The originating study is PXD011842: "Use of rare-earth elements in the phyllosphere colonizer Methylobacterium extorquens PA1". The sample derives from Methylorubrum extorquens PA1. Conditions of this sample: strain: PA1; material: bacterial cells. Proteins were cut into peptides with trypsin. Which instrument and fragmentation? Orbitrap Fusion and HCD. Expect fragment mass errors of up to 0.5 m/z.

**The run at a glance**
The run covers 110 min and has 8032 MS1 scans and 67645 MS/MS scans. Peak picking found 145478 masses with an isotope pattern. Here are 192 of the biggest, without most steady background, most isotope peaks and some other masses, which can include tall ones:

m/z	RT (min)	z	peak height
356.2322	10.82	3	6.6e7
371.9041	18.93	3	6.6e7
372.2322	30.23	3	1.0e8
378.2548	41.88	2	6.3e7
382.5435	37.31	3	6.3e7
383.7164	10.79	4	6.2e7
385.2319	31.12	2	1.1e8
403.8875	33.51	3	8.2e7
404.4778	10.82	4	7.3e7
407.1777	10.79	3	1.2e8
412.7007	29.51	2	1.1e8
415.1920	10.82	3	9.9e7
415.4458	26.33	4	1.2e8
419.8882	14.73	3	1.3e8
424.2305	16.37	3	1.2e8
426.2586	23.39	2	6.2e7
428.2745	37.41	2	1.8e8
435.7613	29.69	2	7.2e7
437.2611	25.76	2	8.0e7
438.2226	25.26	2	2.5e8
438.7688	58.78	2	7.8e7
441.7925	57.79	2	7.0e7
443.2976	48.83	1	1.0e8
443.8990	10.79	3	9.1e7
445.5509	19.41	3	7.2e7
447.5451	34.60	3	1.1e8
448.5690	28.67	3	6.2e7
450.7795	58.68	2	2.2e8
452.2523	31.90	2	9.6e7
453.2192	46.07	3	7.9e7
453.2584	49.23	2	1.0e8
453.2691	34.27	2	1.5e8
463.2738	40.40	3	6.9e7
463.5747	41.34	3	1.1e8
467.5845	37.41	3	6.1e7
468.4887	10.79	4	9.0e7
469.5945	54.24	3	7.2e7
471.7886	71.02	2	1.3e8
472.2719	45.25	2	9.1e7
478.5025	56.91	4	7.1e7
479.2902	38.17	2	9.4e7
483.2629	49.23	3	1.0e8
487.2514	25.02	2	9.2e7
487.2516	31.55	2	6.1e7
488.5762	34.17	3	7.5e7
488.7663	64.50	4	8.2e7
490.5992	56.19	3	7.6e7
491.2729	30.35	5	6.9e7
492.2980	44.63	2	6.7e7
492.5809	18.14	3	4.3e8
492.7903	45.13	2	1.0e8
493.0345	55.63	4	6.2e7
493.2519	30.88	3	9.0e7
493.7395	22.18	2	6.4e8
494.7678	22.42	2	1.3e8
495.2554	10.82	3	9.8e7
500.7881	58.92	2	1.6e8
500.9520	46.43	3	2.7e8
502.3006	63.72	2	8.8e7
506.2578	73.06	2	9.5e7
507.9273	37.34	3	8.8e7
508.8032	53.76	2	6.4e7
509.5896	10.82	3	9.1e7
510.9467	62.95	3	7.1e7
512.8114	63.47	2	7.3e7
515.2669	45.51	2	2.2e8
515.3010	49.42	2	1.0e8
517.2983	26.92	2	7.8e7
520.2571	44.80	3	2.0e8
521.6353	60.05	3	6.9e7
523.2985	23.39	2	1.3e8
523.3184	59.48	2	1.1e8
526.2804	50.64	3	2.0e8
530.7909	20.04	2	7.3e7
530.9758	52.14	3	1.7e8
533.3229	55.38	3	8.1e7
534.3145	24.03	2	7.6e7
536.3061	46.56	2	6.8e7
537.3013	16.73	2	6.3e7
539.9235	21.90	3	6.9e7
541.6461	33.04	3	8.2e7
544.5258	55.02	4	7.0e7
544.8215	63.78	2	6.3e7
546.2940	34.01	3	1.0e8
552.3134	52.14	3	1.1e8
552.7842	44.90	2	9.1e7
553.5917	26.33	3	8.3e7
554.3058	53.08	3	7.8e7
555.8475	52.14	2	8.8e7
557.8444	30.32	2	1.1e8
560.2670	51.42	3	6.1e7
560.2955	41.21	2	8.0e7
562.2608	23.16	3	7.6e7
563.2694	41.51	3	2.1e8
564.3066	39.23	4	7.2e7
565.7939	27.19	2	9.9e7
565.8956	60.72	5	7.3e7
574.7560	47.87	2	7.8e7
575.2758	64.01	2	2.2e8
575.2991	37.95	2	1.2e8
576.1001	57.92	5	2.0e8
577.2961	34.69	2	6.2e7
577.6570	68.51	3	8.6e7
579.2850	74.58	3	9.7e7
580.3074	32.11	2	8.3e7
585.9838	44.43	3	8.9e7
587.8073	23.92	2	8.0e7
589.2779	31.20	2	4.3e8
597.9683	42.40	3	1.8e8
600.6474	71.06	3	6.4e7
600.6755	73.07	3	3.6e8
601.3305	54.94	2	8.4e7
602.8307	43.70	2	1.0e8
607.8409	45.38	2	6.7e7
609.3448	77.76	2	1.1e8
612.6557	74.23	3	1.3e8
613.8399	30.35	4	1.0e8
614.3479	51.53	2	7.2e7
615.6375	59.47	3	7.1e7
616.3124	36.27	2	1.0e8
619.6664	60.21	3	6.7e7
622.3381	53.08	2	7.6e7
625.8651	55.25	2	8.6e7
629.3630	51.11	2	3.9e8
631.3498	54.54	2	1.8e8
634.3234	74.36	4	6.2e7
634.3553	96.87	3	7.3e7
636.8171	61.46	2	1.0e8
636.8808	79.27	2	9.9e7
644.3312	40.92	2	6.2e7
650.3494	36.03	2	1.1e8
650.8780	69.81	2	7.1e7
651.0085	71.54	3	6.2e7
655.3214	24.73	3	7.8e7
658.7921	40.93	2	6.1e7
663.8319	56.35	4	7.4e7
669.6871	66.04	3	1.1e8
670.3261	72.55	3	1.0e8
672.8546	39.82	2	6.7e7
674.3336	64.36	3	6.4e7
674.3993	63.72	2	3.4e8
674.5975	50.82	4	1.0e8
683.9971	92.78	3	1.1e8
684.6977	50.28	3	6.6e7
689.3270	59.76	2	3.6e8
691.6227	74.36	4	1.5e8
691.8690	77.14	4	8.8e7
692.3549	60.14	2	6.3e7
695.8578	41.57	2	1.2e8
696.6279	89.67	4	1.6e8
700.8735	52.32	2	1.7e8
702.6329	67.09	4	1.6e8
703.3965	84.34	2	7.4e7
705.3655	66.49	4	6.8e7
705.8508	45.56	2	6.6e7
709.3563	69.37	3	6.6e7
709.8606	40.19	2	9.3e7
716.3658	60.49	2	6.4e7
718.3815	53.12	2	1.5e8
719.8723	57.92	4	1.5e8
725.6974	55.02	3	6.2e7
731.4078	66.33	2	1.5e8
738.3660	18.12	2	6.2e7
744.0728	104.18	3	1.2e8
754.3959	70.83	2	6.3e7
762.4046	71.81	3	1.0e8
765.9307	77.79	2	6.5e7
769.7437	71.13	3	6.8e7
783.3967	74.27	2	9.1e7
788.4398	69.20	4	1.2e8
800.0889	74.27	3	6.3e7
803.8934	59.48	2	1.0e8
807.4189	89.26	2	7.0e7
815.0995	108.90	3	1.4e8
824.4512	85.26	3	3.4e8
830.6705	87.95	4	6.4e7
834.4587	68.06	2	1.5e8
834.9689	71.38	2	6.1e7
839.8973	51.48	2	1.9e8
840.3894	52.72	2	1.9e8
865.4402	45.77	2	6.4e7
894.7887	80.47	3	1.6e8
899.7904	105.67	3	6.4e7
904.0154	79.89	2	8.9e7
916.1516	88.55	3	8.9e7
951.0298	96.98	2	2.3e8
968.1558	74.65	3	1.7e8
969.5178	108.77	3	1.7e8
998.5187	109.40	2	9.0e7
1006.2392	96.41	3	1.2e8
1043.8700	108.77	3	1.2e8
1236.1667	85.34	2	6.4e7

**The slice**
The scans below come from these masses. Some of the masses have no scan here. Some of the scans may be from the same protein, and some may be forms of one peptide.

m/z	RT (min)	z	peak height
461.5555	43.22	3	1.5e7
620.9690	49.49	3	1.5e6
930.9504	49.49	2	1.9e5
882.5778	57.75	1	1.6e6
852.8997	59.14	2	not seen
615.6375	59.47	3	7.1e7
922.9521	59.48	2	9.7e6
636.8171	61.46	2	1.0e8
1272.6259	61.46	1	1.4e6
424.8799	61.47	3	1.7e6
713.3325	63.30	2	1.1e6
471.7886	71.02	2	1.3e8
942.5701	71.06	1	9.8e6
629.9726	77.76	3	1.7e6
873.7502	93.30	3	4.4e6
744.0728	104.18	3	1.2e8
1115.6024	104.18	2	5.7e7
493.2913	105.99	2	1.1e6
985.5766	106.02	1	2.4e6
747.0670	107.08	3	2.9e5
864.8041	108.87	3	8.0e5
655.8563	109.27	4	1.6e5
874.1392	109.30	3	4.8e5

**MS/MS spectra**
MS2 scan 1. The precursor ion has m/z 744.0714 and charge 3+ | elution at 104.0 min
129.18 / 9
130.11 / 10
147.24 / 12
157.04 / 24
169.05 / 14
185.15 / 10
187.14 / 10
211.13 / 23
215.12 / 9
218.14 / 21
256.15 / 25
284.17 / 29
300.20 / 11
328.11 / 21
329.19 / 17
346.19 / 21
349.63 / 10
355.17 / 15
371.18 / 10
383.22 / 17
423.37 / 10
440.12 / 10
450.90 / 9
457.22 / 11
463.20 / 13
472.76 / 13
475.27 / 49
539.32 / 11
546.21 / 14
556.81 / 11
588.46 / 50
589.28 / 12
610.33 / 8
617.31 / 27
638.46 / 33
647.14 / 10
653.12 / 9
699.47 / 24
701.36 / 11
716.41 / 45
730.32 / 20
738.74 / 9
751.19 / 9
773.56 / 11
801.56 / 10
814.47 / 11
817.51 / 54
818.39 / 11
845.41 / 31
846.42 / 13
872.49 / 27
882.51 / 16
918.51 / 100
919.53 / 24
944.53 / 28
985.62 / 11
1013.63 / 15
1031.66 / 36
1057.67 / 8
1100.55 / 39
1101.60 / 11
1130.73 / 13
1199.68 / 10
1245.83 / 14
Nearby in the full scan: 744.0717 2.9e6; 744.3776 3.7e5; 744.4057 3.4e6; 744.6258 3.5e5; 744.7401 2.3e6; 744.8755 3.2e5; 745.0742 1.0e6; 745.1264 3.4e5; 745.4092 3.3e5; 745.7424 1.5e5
ID: VGVPADVYAIDVLTTQIEQAK (confident)
From: CoA ester lyase (mclA, P71503, Methylorubrum extorquens)
Explained peaks: {"y8": 918.51, "y7": 817.51, "y5": 588.46, "y4": 475.27, "y6": 716.41, "b11": 1100.55, "y9": 1031.66, "b7": 638.46, "b9": 872.49, "b3": 256.15, "b2": 157.04, "y8 isotope": 919.53, "y3": 346.19, "y2": 218.14, "y11": 1245.83, "y10": 1130.73, "y5 isotope": 589.28, "y1": 147.24, "b10": 985.62, "b6": 539.32, "y4-H2O": 457.22, "y7 isotope": 818.39, "b11 isotope": 1101.60, "b8": 801.56, "y1-NH3": 130.11, "b12": 1199.68, "a7": 610.33}

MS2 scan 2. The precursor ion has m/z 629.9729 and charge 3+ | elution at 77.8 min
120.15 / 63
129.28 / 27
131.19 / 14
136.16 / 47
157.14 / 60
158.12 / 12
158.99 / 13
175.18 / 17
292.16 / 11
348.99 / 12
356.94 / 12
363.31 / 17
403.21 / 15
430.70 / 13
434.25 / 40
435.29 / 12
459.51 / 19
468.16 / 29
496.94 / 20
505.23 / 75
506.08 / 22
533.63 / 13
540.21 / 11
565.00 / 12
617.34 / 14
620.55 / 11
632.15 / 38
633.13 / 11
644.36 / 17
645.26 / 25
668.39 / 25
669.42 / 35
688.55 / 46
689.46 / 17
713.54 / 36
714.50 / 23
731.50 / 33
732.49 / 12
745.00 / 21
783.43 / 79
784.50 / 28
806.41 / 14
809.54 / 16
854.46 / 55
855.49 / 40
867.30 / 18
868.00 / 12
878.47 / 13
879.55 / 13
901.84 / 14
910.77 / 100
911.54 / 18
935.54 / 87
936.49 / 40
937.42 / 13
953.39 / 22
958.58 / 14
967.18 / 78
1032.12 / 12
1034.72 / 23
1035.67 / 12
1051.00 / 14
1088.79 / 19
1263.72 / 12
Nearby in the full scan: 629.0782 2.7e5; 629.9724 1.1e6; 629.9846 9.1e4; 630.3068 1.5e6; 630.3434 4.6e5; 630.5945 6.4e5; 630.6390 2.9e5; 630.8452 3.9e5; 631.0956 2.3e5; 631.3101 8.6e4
ID: [Carbamyl]-RLEAMSFGVADYAASTR (tentative)
From: CoA ester lyase (mclA, P71503, Methylorubrum extorquens), if the peptide is right
Explained peaks: {"b8": 935.54, "y7": 783.43, "y5": 505.23, "imm F": 120.15, "y1-H2O or b2++": 157.14, "y8": 854.46, "imm Y": 136.16, "y13++": 688.55, "y4": 434.25, "b8 isotope": 936.49, "b6": 731.50, "b8++ or y9-H2O++": 468.16, "y7 isotope": 784.50, "y6": 668.39, "y9": 953.39, "y10-H2O++": 496.94, "b8-H2O++": 459.51, "y1": 175.18, "y3": 363.31, "b5": 644.36, "b7": 878.47, "y4 isotope": 435.29, "b6 isotope": 732.49}

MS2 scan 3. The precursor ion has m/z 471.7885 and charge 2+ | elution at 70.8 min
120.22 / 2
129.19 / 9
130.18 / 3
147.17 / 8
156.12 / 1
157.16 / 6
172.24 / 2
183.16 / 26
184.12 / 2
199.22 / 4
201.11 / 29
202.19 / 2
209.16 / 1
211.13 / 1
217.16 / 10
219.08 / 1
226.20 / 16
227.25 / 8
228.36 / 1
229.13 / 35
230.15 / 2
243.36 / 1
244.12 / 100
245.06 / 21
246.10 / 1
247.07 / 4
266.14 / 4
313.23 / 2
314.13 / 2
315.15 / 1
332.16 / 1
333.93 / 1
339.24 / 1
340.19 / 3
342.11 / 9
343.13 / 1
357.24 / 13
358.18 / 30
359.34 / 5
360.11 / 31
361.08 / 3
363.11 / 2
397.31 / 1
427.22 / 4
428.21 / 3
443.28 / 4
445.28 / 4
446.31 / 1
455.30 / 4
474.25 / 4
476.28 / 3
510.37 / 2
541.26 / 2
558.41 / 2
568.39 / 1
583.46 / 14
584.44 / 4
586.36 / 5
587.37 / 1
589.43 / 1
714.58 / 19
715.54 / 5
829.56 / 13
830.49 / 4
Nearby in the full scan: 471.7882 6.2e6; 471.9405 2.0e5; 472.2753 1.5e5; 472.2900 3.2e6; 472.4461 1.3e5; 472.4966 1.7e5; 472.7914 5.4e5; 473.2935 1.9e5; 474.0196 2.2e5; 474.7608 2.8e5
ID: LDMILIPK (confident)
From: CoA ester lyase (mclA, P71503, Methylorubrum extorquens)
Explained peaks: {"y2": 244.12, "b2": 229.13, "b3": 360.11, "y6++": 358.18, "a2": 201.11, "y6": 714.58, "y2-H2O": 226.20, "y5": 583.46, "y7": 829.56, "y3": 357.24, "b3-H2O": 342.11, "y1-H2O": 129.19, "y1": 147.17, "b5": 586.36, "y6 isotope": 715.54, "a4": 445.28, "y7 isotope": 830.49, "b4-H2O": 455.30, "y5 isotope": 584.44, "b3 isotope": 361.08, "y3-NH3": 340.19, "a5": 558.41, "b5 isotope": 587.37}

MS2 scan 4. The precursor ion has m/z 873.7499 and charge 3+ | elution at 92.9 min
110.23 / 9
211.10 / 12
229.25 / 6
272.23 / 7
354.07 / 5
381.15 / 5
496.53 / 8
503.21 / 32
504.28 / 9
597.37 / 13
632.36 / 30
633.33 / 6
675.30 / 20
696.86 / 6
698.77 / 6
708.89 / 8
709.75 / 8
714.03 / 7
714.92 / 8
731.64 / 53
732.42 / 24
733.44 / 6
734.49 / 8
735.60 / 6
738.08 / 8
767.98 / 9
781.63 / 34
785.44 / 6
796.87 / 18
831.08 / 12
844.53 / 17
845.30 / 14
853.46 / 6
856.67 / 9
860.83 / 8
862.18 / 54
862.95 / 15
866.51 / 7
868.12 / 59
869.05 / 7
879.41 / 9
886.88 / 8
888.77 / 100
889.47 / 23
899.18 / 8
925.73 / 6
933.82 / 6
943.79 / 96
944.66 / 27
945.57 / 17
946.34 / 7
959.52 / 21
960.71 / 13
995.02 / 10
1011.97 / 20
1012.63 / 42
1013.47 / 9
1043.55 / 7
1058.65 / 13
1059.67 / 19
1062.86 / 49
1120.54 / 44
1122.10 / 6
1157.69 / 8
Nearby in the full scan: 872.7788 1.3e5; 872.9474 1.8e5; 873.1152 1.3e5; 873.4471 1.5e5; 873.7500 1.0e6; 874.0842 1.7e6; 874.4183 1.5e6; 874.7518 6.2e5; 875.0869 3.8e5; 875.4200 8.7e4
ID: IN[Ammonia-loss]GLDTHYMYRDVVDIVEAC[Carbamidomethyl]PR (leaning)
From: CoA ester lyase (mclA, P71503, Methylorubrum extorquens), if the peptide is right
Explained peaks: {"b15++": 888.77, "y15++": 943.79, "prec-H2O+++": 868.12, "y14++": 862.18, "b12++ or y6": 731.64, "y17++": 1062.86, "b13++": 781.63, "y4": 503.21, "y5": 632.36, "y8": 959.52, "y16++": 1011.97, "y16+++": 675.30, "y13++": 796.87, "y7": 844.53, "y9": 1058.65, "y8 isotope": 960.71, "b6": 597.37, "b14++": 831.08, "b2": 211.10, "y4 isotope": 504.28, "b8-H2O or b15-H2O++": 879.41, "imm H": 110.23, "y12++": 714.92, "y17+++": 708.89, "y10": 1157.69, "b7": 734.49, "y2": 272.23, "y5 isotope": 633.33, "b4": 381.15}

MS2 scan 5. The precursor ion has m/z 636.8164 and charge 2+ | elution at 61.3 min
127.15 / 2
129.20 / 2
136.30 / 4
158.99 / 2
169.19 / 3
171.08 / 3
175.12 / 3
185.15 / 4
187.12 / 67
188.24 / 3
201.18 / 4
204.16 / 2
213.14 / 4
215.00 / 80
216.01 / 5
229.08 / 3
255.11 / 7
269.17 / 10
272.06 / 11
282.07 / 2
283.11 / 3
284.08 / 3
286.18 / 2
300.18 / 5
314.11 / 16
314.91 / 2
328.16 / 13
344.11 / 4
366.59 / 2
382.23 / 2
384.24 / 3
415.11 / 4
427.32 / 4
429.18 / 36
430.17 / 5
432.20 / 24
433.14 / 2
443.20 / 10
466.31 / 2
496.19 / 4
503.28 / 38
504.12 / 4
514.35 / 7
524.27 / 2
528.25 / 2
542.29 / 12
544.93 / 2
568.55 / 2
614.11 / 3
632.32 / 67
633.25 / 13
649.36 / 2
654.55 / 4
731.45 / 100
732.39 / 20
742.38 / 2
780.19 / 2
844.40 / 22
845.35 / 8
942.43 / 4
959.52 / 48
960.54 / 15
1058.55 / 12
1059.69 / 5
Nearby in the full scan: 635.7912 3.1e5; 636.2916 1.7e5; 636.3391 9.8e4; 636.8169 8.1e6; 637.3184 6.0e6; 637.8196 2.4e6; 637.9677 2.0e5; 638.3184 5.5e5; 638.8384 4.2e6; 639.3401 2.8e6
ID: DVVDIVEAC[Carbamidomethyl]PR (confident)
From: CoA ester lyase (mclA, P71503, Methylorubrum extorquens)
Explained peaks: {"y6": 731.45, "b2": 215.00, "y5": 632.32, "a2": 187.12, "y8": 959.52, "y4": 503.28, "b4": 429.18, "y3": 432.20, "y7": 844.40, "y6 isotope": 732.39, "b3": 314.11, "y8 isotope": 960.54, "y5 isotope": 633.25, "y9": 1058.55, "b5": 542.29, "y2": 272.06, "y7 isotope": 845.35, "y2-NH3": 255.11, "a5": 514.35, "y9 isotope": 1059.69, "b4 isotope": 430.17, "y4 isotope": 504.12, "y3-NH3": 415.11, "y8-NH3": 942.43, "y1": 175.12, "a7": 742.38, "a3": 286.18, "y3 isotope": 433.14, "b5-H2O": 524.27}

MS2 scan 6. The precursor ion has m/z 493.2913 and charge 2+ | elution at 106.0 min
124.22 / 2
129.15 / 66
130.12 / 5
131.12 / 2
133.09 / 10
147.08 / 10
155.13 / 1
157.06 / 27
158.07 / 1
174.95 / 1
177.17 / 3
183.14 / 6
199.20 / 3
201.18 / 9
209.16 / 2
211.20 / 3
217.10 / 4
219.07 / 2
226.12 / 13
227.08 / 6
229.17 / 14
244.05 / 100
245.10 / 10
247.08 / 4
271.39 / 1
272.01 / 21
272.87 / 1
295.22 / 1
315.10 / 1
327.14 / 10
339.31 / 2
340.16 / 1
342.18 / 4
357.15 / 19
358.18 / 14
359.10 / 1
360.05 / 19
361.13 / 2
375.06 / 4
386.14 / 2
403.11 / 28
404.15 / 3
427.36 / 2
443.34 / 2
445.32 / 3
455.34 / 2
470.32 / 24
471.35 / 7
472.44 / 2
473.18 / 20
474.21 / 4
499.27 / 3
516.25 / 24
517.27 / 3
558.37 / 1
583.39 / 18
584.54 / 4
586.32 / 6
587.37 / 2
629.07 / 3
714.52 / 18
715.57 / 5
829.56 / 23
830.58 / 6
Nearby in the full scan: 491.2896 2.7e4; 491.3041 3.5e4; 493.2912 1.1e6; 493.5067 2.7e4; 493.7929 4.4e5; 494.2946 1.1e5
Compared with scan 3, the neutral mass is about 43.01 Da heavier. Shared peaks include scan 3's y1, y3, y5, y6 and y7. Moved by the same mass: that scan's b2 to 272.01, b3 to 403.11.
ID: [Carbamyl]-LDMILIPK (fairly confident)
From: CoA ester lyase (mclA, P71503, Methylorubrum extorquens)
Explained peaks: {"a2 or y2": 244.05, "a1": 129.15, "b3": 403.11, "b1": 157.06, "y4": 470.32, "b4": 516.25, "y7": 829.56, "b2": 272.01, "y3": 357.15, "y6": 714.52, "y5": 583.39, "y2-H2O": 226.12, "y1": 147.08, "y4 isotope": 471.35, "y7 isotope": 830.58, "y6 isotope": 715.57, "a3": 375.06, "y5 isotope": 584.54, "b3 isotope": 404.15, "b4 isotope": 517.27, "b3-NH3": 386.14}

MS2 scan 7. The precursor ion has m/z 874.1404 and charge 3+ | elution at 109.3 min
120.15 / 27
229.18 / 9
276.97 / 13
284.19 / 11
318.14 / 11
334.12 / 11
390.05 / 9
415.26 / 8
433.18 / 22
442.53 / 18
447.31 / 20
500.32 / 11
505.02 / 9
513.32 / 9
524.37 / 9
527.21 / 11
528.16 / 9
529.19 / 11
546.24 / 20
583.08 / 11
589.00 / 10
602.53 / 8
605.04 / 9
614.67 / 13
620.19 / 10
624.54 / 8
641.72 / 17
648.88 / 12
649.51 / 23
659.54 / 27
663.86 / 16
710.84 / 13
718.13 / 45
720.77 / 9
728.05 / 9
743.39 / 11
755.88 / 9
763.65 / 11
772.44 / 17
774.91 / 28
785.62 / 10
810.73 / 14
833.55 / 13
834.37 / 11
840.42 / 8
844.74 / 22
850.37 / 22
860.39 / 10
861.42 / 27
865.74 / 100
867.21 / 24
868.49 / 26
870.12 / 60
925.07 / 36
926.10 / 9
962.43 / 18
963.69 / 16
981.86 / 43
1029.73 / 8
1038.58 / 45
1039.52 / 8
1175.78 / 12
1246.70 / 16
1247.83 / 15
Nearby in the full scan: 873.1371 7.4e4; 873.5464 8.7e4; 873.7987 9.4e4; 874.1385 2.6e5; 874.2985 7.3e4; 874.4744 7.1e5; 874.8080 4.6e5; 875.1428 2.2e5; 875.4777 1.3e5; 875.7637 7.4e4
ID: IGFEVLIETALGMANVEAIATSSKR (confident)
From: CoA ester lyase (mclA, P71503, Methylorubrum extorquens)
Explained peaks: {"y14++": 718.13, "y19++": 981.86, "y18++": 925.07, "y15++": 774.91, "b6": 659.54, "imm F": 120.15, "prec-H2O+++": 868.49, "y6": 649.51, "b4": 447.31, "b5": 546.24, "y9": 962.43, "b7": 772.44, "y12": 1246.70, "y12 isotope": 1247.83, "y8": 833.55, "y11": 1175.78, "b3": 318.14, "y17++": 860.39}

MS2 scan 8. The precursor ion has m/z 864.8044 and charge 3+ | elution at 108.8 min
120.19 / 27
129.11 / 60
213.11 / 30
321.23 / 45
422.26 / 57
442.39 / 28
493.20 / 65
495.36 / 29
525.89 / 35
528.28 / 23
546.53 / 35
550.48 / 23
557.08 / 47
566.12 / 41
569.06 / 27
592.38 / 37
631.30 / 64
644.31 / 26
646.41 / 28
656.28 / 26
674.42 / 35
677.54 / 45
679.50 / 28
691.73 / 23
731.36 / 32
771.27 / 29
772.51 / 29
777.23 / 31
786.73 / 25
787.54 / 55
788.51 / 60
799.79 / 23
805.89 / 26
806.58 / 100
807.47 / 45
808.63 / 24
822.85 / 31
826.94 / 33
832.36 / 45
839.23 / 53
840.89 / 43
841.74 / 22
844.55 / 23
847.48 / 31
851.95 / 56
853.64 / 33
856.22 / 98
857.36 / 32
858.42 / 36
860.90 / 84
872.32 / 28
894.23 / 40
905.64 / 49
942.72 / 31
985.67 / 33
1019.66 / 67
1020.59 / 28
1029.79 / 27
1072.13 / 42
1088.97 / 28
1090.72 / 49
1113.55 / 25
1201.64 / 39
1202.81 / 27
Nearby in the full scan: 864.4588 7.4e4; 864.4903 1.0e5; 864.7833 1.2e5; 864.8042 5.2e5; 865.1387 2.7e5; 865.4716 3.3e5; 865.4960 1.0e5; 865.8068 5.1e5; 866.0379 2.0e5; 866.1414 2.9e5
ID: KIGFEVLIETALGMANVEAIATSSK (confident)
From: CoA ester lyase (mclA, P71503, Methylorubrum extorquens)
Explained peaks: {"y8": 806.58, "y10": 1019.66, "y5": 493.20, "y1-H2O": 129.11, "y4": 422.26, "b7 or b15++": 787.54, "y9": 905.64, "y11": 1090.72, "y7": 677.54, "y8 isotope": 807.47, "y3": 321.23, "b10++": 566.12, "b17++": 894.23, "b11": 1201.64, "b6": 674.42, "a6": 646.41, "y10 isotope": 1020.59, "b9": 1029.79, "b11 isotope": 1202.81, "imm F": 120.19, "b16++": 844.55}

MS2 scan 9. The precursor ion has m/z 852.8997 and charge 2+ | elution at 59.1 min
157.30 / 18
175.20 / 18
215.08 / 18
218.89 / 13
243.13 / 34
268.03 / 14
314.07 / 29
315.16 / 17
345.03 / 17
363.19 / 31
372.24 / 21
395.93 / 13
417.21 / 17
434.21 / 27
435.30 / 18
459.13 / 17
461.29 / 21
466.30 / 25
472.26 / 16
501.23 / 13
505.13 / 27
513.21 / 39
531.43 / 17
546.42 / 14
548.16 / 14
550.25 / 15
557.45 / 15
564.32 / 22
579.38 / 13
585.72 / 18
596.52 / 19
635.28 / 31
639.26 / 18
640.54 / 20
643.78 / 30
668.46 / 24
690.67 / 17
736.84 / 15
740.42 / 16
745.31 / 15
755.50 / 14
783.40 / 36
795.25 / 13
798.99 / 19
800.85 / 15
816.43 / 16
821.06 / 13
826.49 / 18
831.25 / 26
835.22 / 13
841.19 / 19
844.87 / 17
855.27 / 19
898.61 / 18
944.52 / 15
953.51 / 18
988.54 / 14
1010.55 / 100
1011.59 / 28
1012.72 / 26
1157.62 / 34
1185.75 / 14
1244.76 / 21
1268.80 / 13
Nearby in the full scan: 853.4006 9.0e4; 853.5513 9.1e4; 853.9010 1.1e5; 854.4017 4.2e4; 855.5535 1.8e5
ID: LEAM[Oxidation]SFGVADYAASTR (confident)
From: CoA ester lyase (mclA, P71503, Methylorubrum extorquens)
Explained peaks: {"y10": 1010.55, "y7": 783.40, "b2": 243.13, "y11": 1157.62, "y3": 363.19, "b3": 314.07, "y10 isotope": 1011.59, "y5": 505.13, "y4": 434.21, "y6": 668.46, "y12": 1244.76, "b4": 461.29, "y1": 175.20, "a2": 215.08, "y9": 953.51, "y4-NH3": 417.21, "b5": 548.16, "y11++": 579.38}

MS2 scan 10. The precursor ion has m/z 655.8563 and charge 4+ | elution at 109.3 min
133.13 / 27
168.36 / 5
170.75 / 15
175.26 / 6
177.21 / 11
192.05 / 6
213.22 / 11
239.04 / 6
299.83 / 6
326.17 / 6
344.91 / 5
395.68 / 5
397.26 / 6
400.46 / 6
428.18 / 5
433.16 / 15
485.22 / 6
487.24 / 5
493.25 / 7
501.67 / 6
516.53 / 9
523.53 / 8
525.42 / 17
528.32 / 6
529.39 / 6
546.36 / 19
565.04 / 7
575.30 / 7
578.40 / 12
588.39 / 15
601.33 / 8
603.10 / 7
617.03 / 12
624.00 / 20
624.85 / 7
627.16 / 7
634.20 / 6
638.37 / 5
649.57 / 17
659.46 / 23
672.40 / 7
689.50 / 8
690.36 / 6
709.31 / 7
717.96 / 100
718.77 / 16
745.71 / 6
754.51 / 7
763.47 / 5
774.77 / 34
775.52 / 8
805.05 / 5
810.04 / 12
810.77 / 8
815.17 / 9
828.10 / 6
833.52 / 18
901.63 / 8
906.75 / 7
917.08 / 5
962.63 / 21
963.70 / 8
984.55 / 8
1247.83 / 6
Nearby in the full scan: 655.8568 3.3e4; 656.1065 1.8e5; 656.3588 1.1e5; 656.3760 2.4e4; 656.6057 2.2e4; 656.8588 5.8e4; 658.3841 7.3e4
Same neutral mass as scan 7, at another charge and at about the same time. The peaks in common include scan 7's b5, b6, y6, y8, y9, y14++ and y15++.
ID: IGFEVLIETALGMANVEAIATSSKR (confident)
From: CoA ester lyase (mclA, P71503, Methylorubrum extorquens)
Explained peaks: {"y14++": 717.96, "y15++": 774.77, "b6": 659.46, "y9": 962.63, "y12++": 624.00, "b5": 546.36, "y8": 833.52, "y6": 649.57, "y11++": 588.39, "y18+++": 617.03, "y5": 578.40, "y16++": 810.04, "y9 isotope": 963.70, "b9-H2O": 984.55, "y13++": 689.50, "b8": 901.63, "b7-H2O": 754.51, "b5-H2O": 528.32, "y1": 175.26}

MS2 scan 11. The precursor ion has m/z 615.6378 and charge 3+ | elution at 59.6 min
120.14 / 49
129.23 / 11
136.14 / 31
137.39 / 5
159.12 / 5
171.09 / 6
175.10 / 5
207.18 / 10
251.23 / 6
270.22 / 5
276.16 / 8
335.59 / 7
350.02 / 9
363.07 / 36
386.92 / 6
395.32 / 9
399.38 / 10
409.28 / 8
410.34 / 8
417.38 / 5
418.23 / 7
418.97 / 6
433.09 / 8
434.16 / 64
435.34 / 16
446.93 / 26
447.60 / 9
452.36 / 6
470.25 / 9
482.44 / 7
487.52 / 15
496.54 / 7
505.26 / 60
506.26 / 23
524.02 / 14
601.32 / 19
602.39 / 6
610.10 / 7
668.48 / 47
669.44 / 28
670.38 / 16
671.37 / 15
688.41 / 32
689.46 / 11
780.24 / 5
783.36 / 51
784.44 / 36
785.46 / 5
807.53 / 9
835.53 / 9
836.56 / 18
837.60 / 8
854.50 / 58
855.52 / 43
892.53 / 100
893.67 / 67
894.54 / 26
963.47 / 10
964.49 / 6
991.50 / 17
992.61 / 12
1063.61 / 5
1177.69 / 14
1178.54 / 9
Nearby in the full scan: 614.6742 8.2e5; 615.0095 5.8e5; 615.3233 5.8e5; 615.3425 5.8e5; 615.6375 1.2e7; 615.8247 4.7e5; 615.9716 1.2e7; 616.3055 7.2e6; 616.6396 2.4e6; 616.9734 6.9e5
Against scan 9, this peptide measures about 140.11 Da heavier. Shared peaks include that scan's y1, y3, y4, y5, y6 and y7. Moved by the same mass: that scan's b4 to 601.32 (b5 here).
ID: RLEAMSFGVADYAASTR (confident)
From: CoA ester lyase (mclA, P71503, Methylorubrum extorquens)
Explained peaks: {"b8": 892.53, "b8 isotope": 893.67, "y4": 434.16, "y5": 505.26, "y8": 854.50, "y7": 783.36, "imm F": 120.14, "y6": 668.48, "y3": 363.07, "b6 or y13++": 688.41, "imm Y": 136.14, "b8++": 446.93, "y5 isotope": 506.26, "b5": 601.32, "b9": 991.50, "y4 isotope": 435.34, "b11": 1177.69, "b9 isotope": 992.61, "a1": 129.23, "b3": 399.38, "b4": 470.25, "b11 isotope": 1178.54, "b7": 835.53, "y2": 276.16, "b9++": 496.54, "b7++": 418.23, "b4-H2O": 452.36, "b5 isotope": 602.39, "b2": 270.22, "y1": 175.10}

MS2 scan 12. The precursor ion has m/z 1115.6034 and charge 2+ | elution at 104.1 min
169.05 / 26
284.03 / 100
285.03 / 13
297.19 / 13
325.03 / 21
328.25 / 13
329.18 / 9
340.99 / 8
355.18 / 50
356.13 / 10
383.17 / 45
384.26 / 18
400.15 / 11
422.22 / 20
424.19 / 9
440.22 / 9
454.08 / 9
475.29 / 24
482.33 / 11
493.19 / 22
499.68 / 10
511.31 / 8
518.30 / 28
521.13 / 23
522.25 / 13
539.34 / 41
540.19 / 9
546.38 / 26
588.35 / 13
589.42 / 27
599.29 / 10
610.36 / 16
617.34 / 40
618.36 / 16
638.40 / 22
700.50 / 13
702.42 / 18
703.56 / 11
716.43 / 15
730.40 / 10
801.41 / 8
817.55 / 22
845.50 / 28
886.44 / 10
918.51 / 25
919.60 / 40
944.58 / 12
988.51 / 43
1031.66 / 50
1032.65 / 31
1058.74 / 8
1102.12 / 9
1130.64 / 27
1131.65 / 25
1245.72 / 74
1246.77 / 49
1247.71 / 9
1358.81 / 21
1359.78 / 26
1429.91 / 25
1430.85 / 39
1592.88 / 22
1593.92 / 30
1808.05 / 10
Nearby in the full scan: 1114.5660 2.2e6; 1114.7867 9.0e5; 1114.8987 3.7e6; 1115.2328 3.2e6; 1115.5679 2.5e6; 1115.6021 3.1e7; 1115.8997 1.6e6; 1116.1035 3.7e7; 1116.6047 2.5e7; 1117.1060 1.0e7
Same neutral mass as scan 1, in a different charge state and at about the same time. The peaks in common include scan 1's y4, y5, y6, y7, y8, y9, y10 and y11.
ID: VGVPADVYAIDVLTTQIEQAK (confident)
From: CoA ester lyase (mclA, P71503, Methylorubrum extorquens)
Explained peaks: {"y11": 1245.72, "y9": 1031.66, "y11 isotope": 1246.77, "y18++": 988.51, "b6": 539.34, "y9 isotope": 1032.65, "y10": 1130.64, "y8": 918.51, "y13": 1429.91, "y4": 475.29, "y14": 1592.88, "b7": 638.40, "y7": 817.55, "y12": 1358.81, "a7": 610.36, "y6": 716.43, "y5": 588.35, "y3-H2O": 328.25, "b5": 424.19, "b6 isotope": 540.19, "b8": 801.41, "a6": 511.31}

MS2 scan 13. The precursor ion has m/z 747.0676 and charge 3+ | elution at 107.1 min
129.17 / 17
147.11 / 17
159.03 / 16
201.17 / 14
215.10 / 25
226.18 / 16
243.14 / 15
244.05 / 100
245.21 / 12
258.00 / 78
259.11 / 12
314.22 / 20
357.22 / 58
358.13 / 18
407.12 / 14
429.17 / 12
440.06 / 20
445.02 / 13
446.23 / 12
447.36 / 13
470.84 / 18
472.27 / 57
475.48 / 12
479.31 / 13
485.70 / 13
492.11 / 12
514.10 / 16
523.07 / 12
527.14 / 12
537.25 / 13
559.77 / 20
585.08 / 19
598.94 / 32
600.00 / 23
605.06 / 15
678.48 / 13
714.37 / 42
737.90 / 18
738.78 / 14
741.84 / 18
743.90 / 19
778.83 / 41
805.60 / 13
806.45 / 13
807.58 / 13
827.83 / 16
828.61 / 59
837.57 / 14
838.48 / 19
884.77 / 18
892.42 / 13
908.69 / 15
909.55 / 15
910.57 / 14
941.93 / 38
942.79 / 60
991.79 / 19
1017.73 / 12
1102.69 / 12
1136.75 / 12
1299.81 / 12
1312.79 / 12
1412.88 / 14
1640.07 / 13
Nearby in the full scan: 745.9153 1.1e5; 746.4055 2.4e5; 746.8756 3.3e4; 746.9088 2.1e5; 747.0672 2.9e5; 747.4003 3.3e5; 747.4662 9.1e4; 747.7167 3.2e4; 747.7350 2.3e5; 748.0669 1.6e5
Relative to scan 3, this peptide measures about 1296.62 Da heavier. The peaks in common include scan 3's y1, y2 and y6.
ID: [Carbamyl]-DVVDIVEAC[Carbamidomethyl]PRLDMILIPK (fairly confident)
From: CoA ester lyase (mclA, P71503, Methylorubrum extorquens)
Explained peaks: {"y2": 244.05, "b2": 258.00, "y8": 942.79, "y3 or b3": 357.22, "b4": 472.27, "y6": 714.37, "y13++": 778.83, "b16++ or y16++": 941.93, "y17++": 991.79, "b5": 585.08, "y15++": 884.77, "y1": 147.11, "y1-H2O": 129.17, "y14++": 827.83, "b1": 159.03, "y2-H2O": 226.18, "y11++": 678.48, "b9++": 523.07}

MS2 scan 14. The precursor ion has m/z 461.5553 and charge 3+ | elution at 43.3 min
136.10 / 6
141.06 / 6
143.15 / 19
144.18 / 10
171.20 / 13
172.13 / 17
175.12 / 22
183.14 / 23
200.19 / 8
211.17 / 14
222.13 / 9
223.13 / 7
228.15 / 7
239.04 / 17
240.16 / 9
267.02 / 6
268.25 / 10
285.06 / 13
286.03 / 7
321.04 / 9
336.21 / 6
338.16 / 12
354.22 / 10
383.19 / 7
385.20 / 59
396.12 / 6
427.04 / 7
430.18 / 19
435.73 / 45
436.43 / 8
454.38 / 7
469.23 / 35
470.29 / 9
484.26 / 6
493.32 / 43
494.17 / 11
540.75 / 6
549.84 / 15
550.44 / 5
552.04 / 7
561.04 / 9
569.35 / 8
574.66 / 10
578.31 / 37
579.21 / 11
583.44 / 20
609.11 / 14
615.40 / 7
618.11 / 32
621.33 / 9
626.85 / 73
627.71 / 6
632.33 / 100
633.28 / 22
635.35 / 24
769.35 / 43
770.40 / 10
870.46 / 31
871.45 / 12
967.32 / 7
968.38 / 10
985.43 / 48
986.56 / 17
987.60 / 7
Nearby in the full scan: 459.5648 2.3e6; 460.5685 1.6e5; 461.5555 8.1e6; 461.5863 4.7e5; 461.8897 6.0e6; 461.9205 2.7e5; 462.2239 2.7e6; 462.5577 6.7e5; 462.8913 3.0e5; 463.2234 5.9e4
ID: INGLDTHYMYR (confident)
From: CoA ester lyase (mclA, P71503, Methylorubrum extorquens)
Explained peaks: {"y4": 632.33, "y5++": 385.20, "y7": 985.43, "y6++": 435.73, "y5": 769.35, "y7++": 493.32, "y9++": 578.31, "y3": 469.23, "y6": 870.46, "y10++": 635.35, "y1": 175.12, "y4 isotope": 633.28, "y7 isotope": 986.56, "y8++": 549.84, "b2-NH3": 211.17, "b3 or y6-H2O+++": 285.06, "y6 isotope": 871.45, "y2": 338.16, "y5 isotope": 770.40, "y7-NH3": 968.38, "y3 isotope": 470.29, "y9-H2O++": 569.35, "a2": 200.19, "b2": 228.15, "y7-H2O++": 484.26, "imm Y": 136.10, "y8-H2O++": 540.75}

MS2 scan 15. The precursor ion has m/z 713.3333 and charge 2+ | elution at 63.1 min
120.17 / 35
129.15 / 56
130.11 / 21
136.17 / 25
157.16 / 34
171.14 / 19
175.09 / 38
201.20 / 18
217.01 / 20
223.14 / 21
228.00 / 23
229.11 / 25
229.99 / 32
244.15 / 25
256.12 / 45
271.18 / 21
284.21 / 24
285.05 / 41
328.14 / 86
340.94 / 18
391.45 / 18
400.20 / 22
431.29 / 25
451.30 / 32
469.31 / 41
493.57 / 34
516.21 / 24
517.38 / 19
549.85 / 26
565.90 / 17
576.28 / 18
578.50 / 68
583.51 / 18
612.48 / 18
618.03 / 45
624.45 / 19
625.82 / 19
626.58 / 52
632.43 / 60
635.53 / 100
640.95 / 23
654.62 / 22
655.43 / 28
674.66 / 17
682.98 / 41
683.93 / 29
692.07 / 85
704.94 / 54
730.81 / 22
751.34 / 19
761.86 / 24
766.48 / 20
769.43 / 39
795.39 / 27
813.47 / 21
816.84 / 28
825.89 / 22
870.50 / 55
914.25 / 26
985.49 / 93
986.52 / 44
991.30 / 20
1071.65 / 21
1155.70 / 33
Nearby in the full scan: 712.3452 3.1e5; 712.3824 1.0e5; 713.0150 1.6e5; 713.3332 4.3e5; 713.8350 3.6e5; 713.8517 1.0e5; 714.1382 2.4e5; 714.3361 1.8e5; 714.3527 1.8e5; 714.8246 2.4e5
Relative to scan 14, this peptide measures about 43.01 Da heavier. Recurring here: scan 14's y4, y5, y6, y7, y7++, y8++, y9++ and y10++. Shifted by that mass: scan 14's b2 to 271.18.
ID: [Carbamyl]-INGLDTHYMYR (fairly confident)
From: CoA ester lyase (mclA, P71503, Methylorubrum extorquens)
Explained peaks: {"y10++": 635.53, "y7": 985.49, "b3": 328.14, "y9++": 578.50, "y4": 632.43, "a1": 129.15, "y6": 870.50, "b10++ or y10-H2O++": 626.58, "y7 isotope": 986.52, "y3": 469.31, "y5": 769.43, "y1": 175.09, "b1": 157.16, "y7++": 493.57, "y9": 1155.70, "y3-H2O": 451.30, "y8++": 549.85, "imm Y": 136.17, "b2": 271.18, "a7": 766.48}

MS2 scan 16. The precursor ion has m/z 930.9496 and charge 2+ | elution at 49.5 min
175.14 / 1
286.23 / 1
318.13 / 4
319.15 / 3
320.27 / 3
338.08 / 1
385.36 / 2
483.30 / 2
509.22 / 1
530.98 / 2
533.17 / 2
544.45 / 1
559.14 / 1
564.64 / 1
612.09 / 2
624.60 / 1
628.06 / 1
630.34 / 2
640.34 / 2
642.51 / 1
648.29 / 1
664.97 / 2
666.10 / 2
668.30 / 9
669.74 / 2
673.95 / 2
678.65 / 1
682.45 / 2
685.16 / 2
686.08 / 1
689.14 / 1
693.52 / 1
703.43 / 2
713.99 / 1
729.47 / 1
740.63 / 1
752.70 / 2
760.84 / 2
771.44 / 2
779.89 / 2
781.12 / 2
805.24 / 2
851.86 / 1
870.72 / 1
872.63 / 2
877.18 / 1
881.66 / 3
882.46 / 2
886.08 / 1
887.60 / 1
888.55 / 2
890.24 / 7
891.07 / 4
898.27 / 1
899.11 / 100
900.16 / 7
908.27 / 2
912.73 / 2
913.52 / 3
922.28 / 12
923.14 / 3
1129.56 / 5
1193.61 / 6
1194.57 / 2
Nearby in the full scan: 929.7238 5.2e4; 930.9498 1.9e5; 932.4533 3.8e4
ID: RLEAM[Oxidation]SFGVADYAASTR (fairly confident)
From: CoA ester lyase (mclA, P71503, Methylorubrum extorquens)
Explained peaks: {"prec-H2O++": 922.28, "y6": 668.30, "b8-H2O": 890.24, "b11": 1193.61, "b8-H2O isotope": 891.07, "b11 isotope": 1194.57}

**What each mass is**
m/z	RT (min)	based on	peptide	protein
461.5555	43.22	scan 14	INGLDTHYMYR	mclA
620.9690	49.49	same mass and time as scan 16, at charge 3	RLEAM[Oxidation]SFGVADYAASTR	mclA
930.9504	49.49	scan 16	RLEAM[Oxidation]SFGVADYAASTR	mclA
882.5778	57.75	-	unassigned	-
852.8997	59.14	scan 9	LEAM[Oxidation]SFGVADYAASTR	mclA
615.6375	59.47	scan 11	RLEAMSFGVADYAASTR	mclA
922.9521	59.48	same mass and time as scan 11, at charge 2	RLEAMSFGVADYAASTR	mclA
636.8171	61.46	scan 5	DVVDIVEAC[Carbamidomethyl]PR	mclA
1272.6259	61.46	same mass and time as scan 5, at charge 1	DVVDIVEAC[Carbamidomethyl]PR	mclA
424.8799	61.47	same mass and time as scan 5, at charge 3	DVVDIVEAC[Carbamidomethyl]PR	mclA
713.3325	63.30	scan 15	[Carbamyl]-INGLDTHYMYR	mclA
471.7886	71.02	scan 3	LDMILIPK	mclA
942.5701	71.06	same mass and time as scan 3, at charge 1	LDMILIPK	mclA
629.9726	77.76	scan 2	[Carbamyl]-RLEAMSFGVADYAASTR (uncertain)	mclA, if the peptide is right
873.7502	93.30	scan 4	IN[Ammonia-loss]GLDTHYMYRDVVDIVEAC[Carbamidomethyl]PR (uncertain)	mclA, if the peptide is right
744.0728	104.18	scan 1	VGVPADVYAIDVLTTQIEQAK	mclA
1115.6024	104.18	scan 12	VGVPADVYAIDVLTTQIEQAK	mclA
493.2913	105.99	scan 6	[Carbamyl]-LDMILIPK	mclA
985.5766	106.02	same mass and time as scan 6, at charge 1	[Carbamyl]-LDMILIPK	mclA
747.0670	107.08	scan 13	[Carbamyl]-DVVDIVEAC[Carbamidomethyl]PRLDMILIPK	mclA
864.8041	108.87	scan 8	KIGFEVLIETALGMANVEAIATSSK	mclA
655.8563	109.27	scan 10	IGFEVLIETALGMANVEAIATSSKR	mclA
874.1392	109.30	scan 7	IGFEVLIETALGMANVEAIATSSKR	mclA

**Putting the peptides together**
- Scans 1, 3, 5, 6, 7, 8, 9, 10, 11, 12, 13, 14, 15 and 16: 9 peptides of CoA ester lyase (mclA, P71503, Methylorubrum extorquens). These scans cover residues 77-127 and 132-173 of its 324 residues. Scans 2 and 4 may belong here too.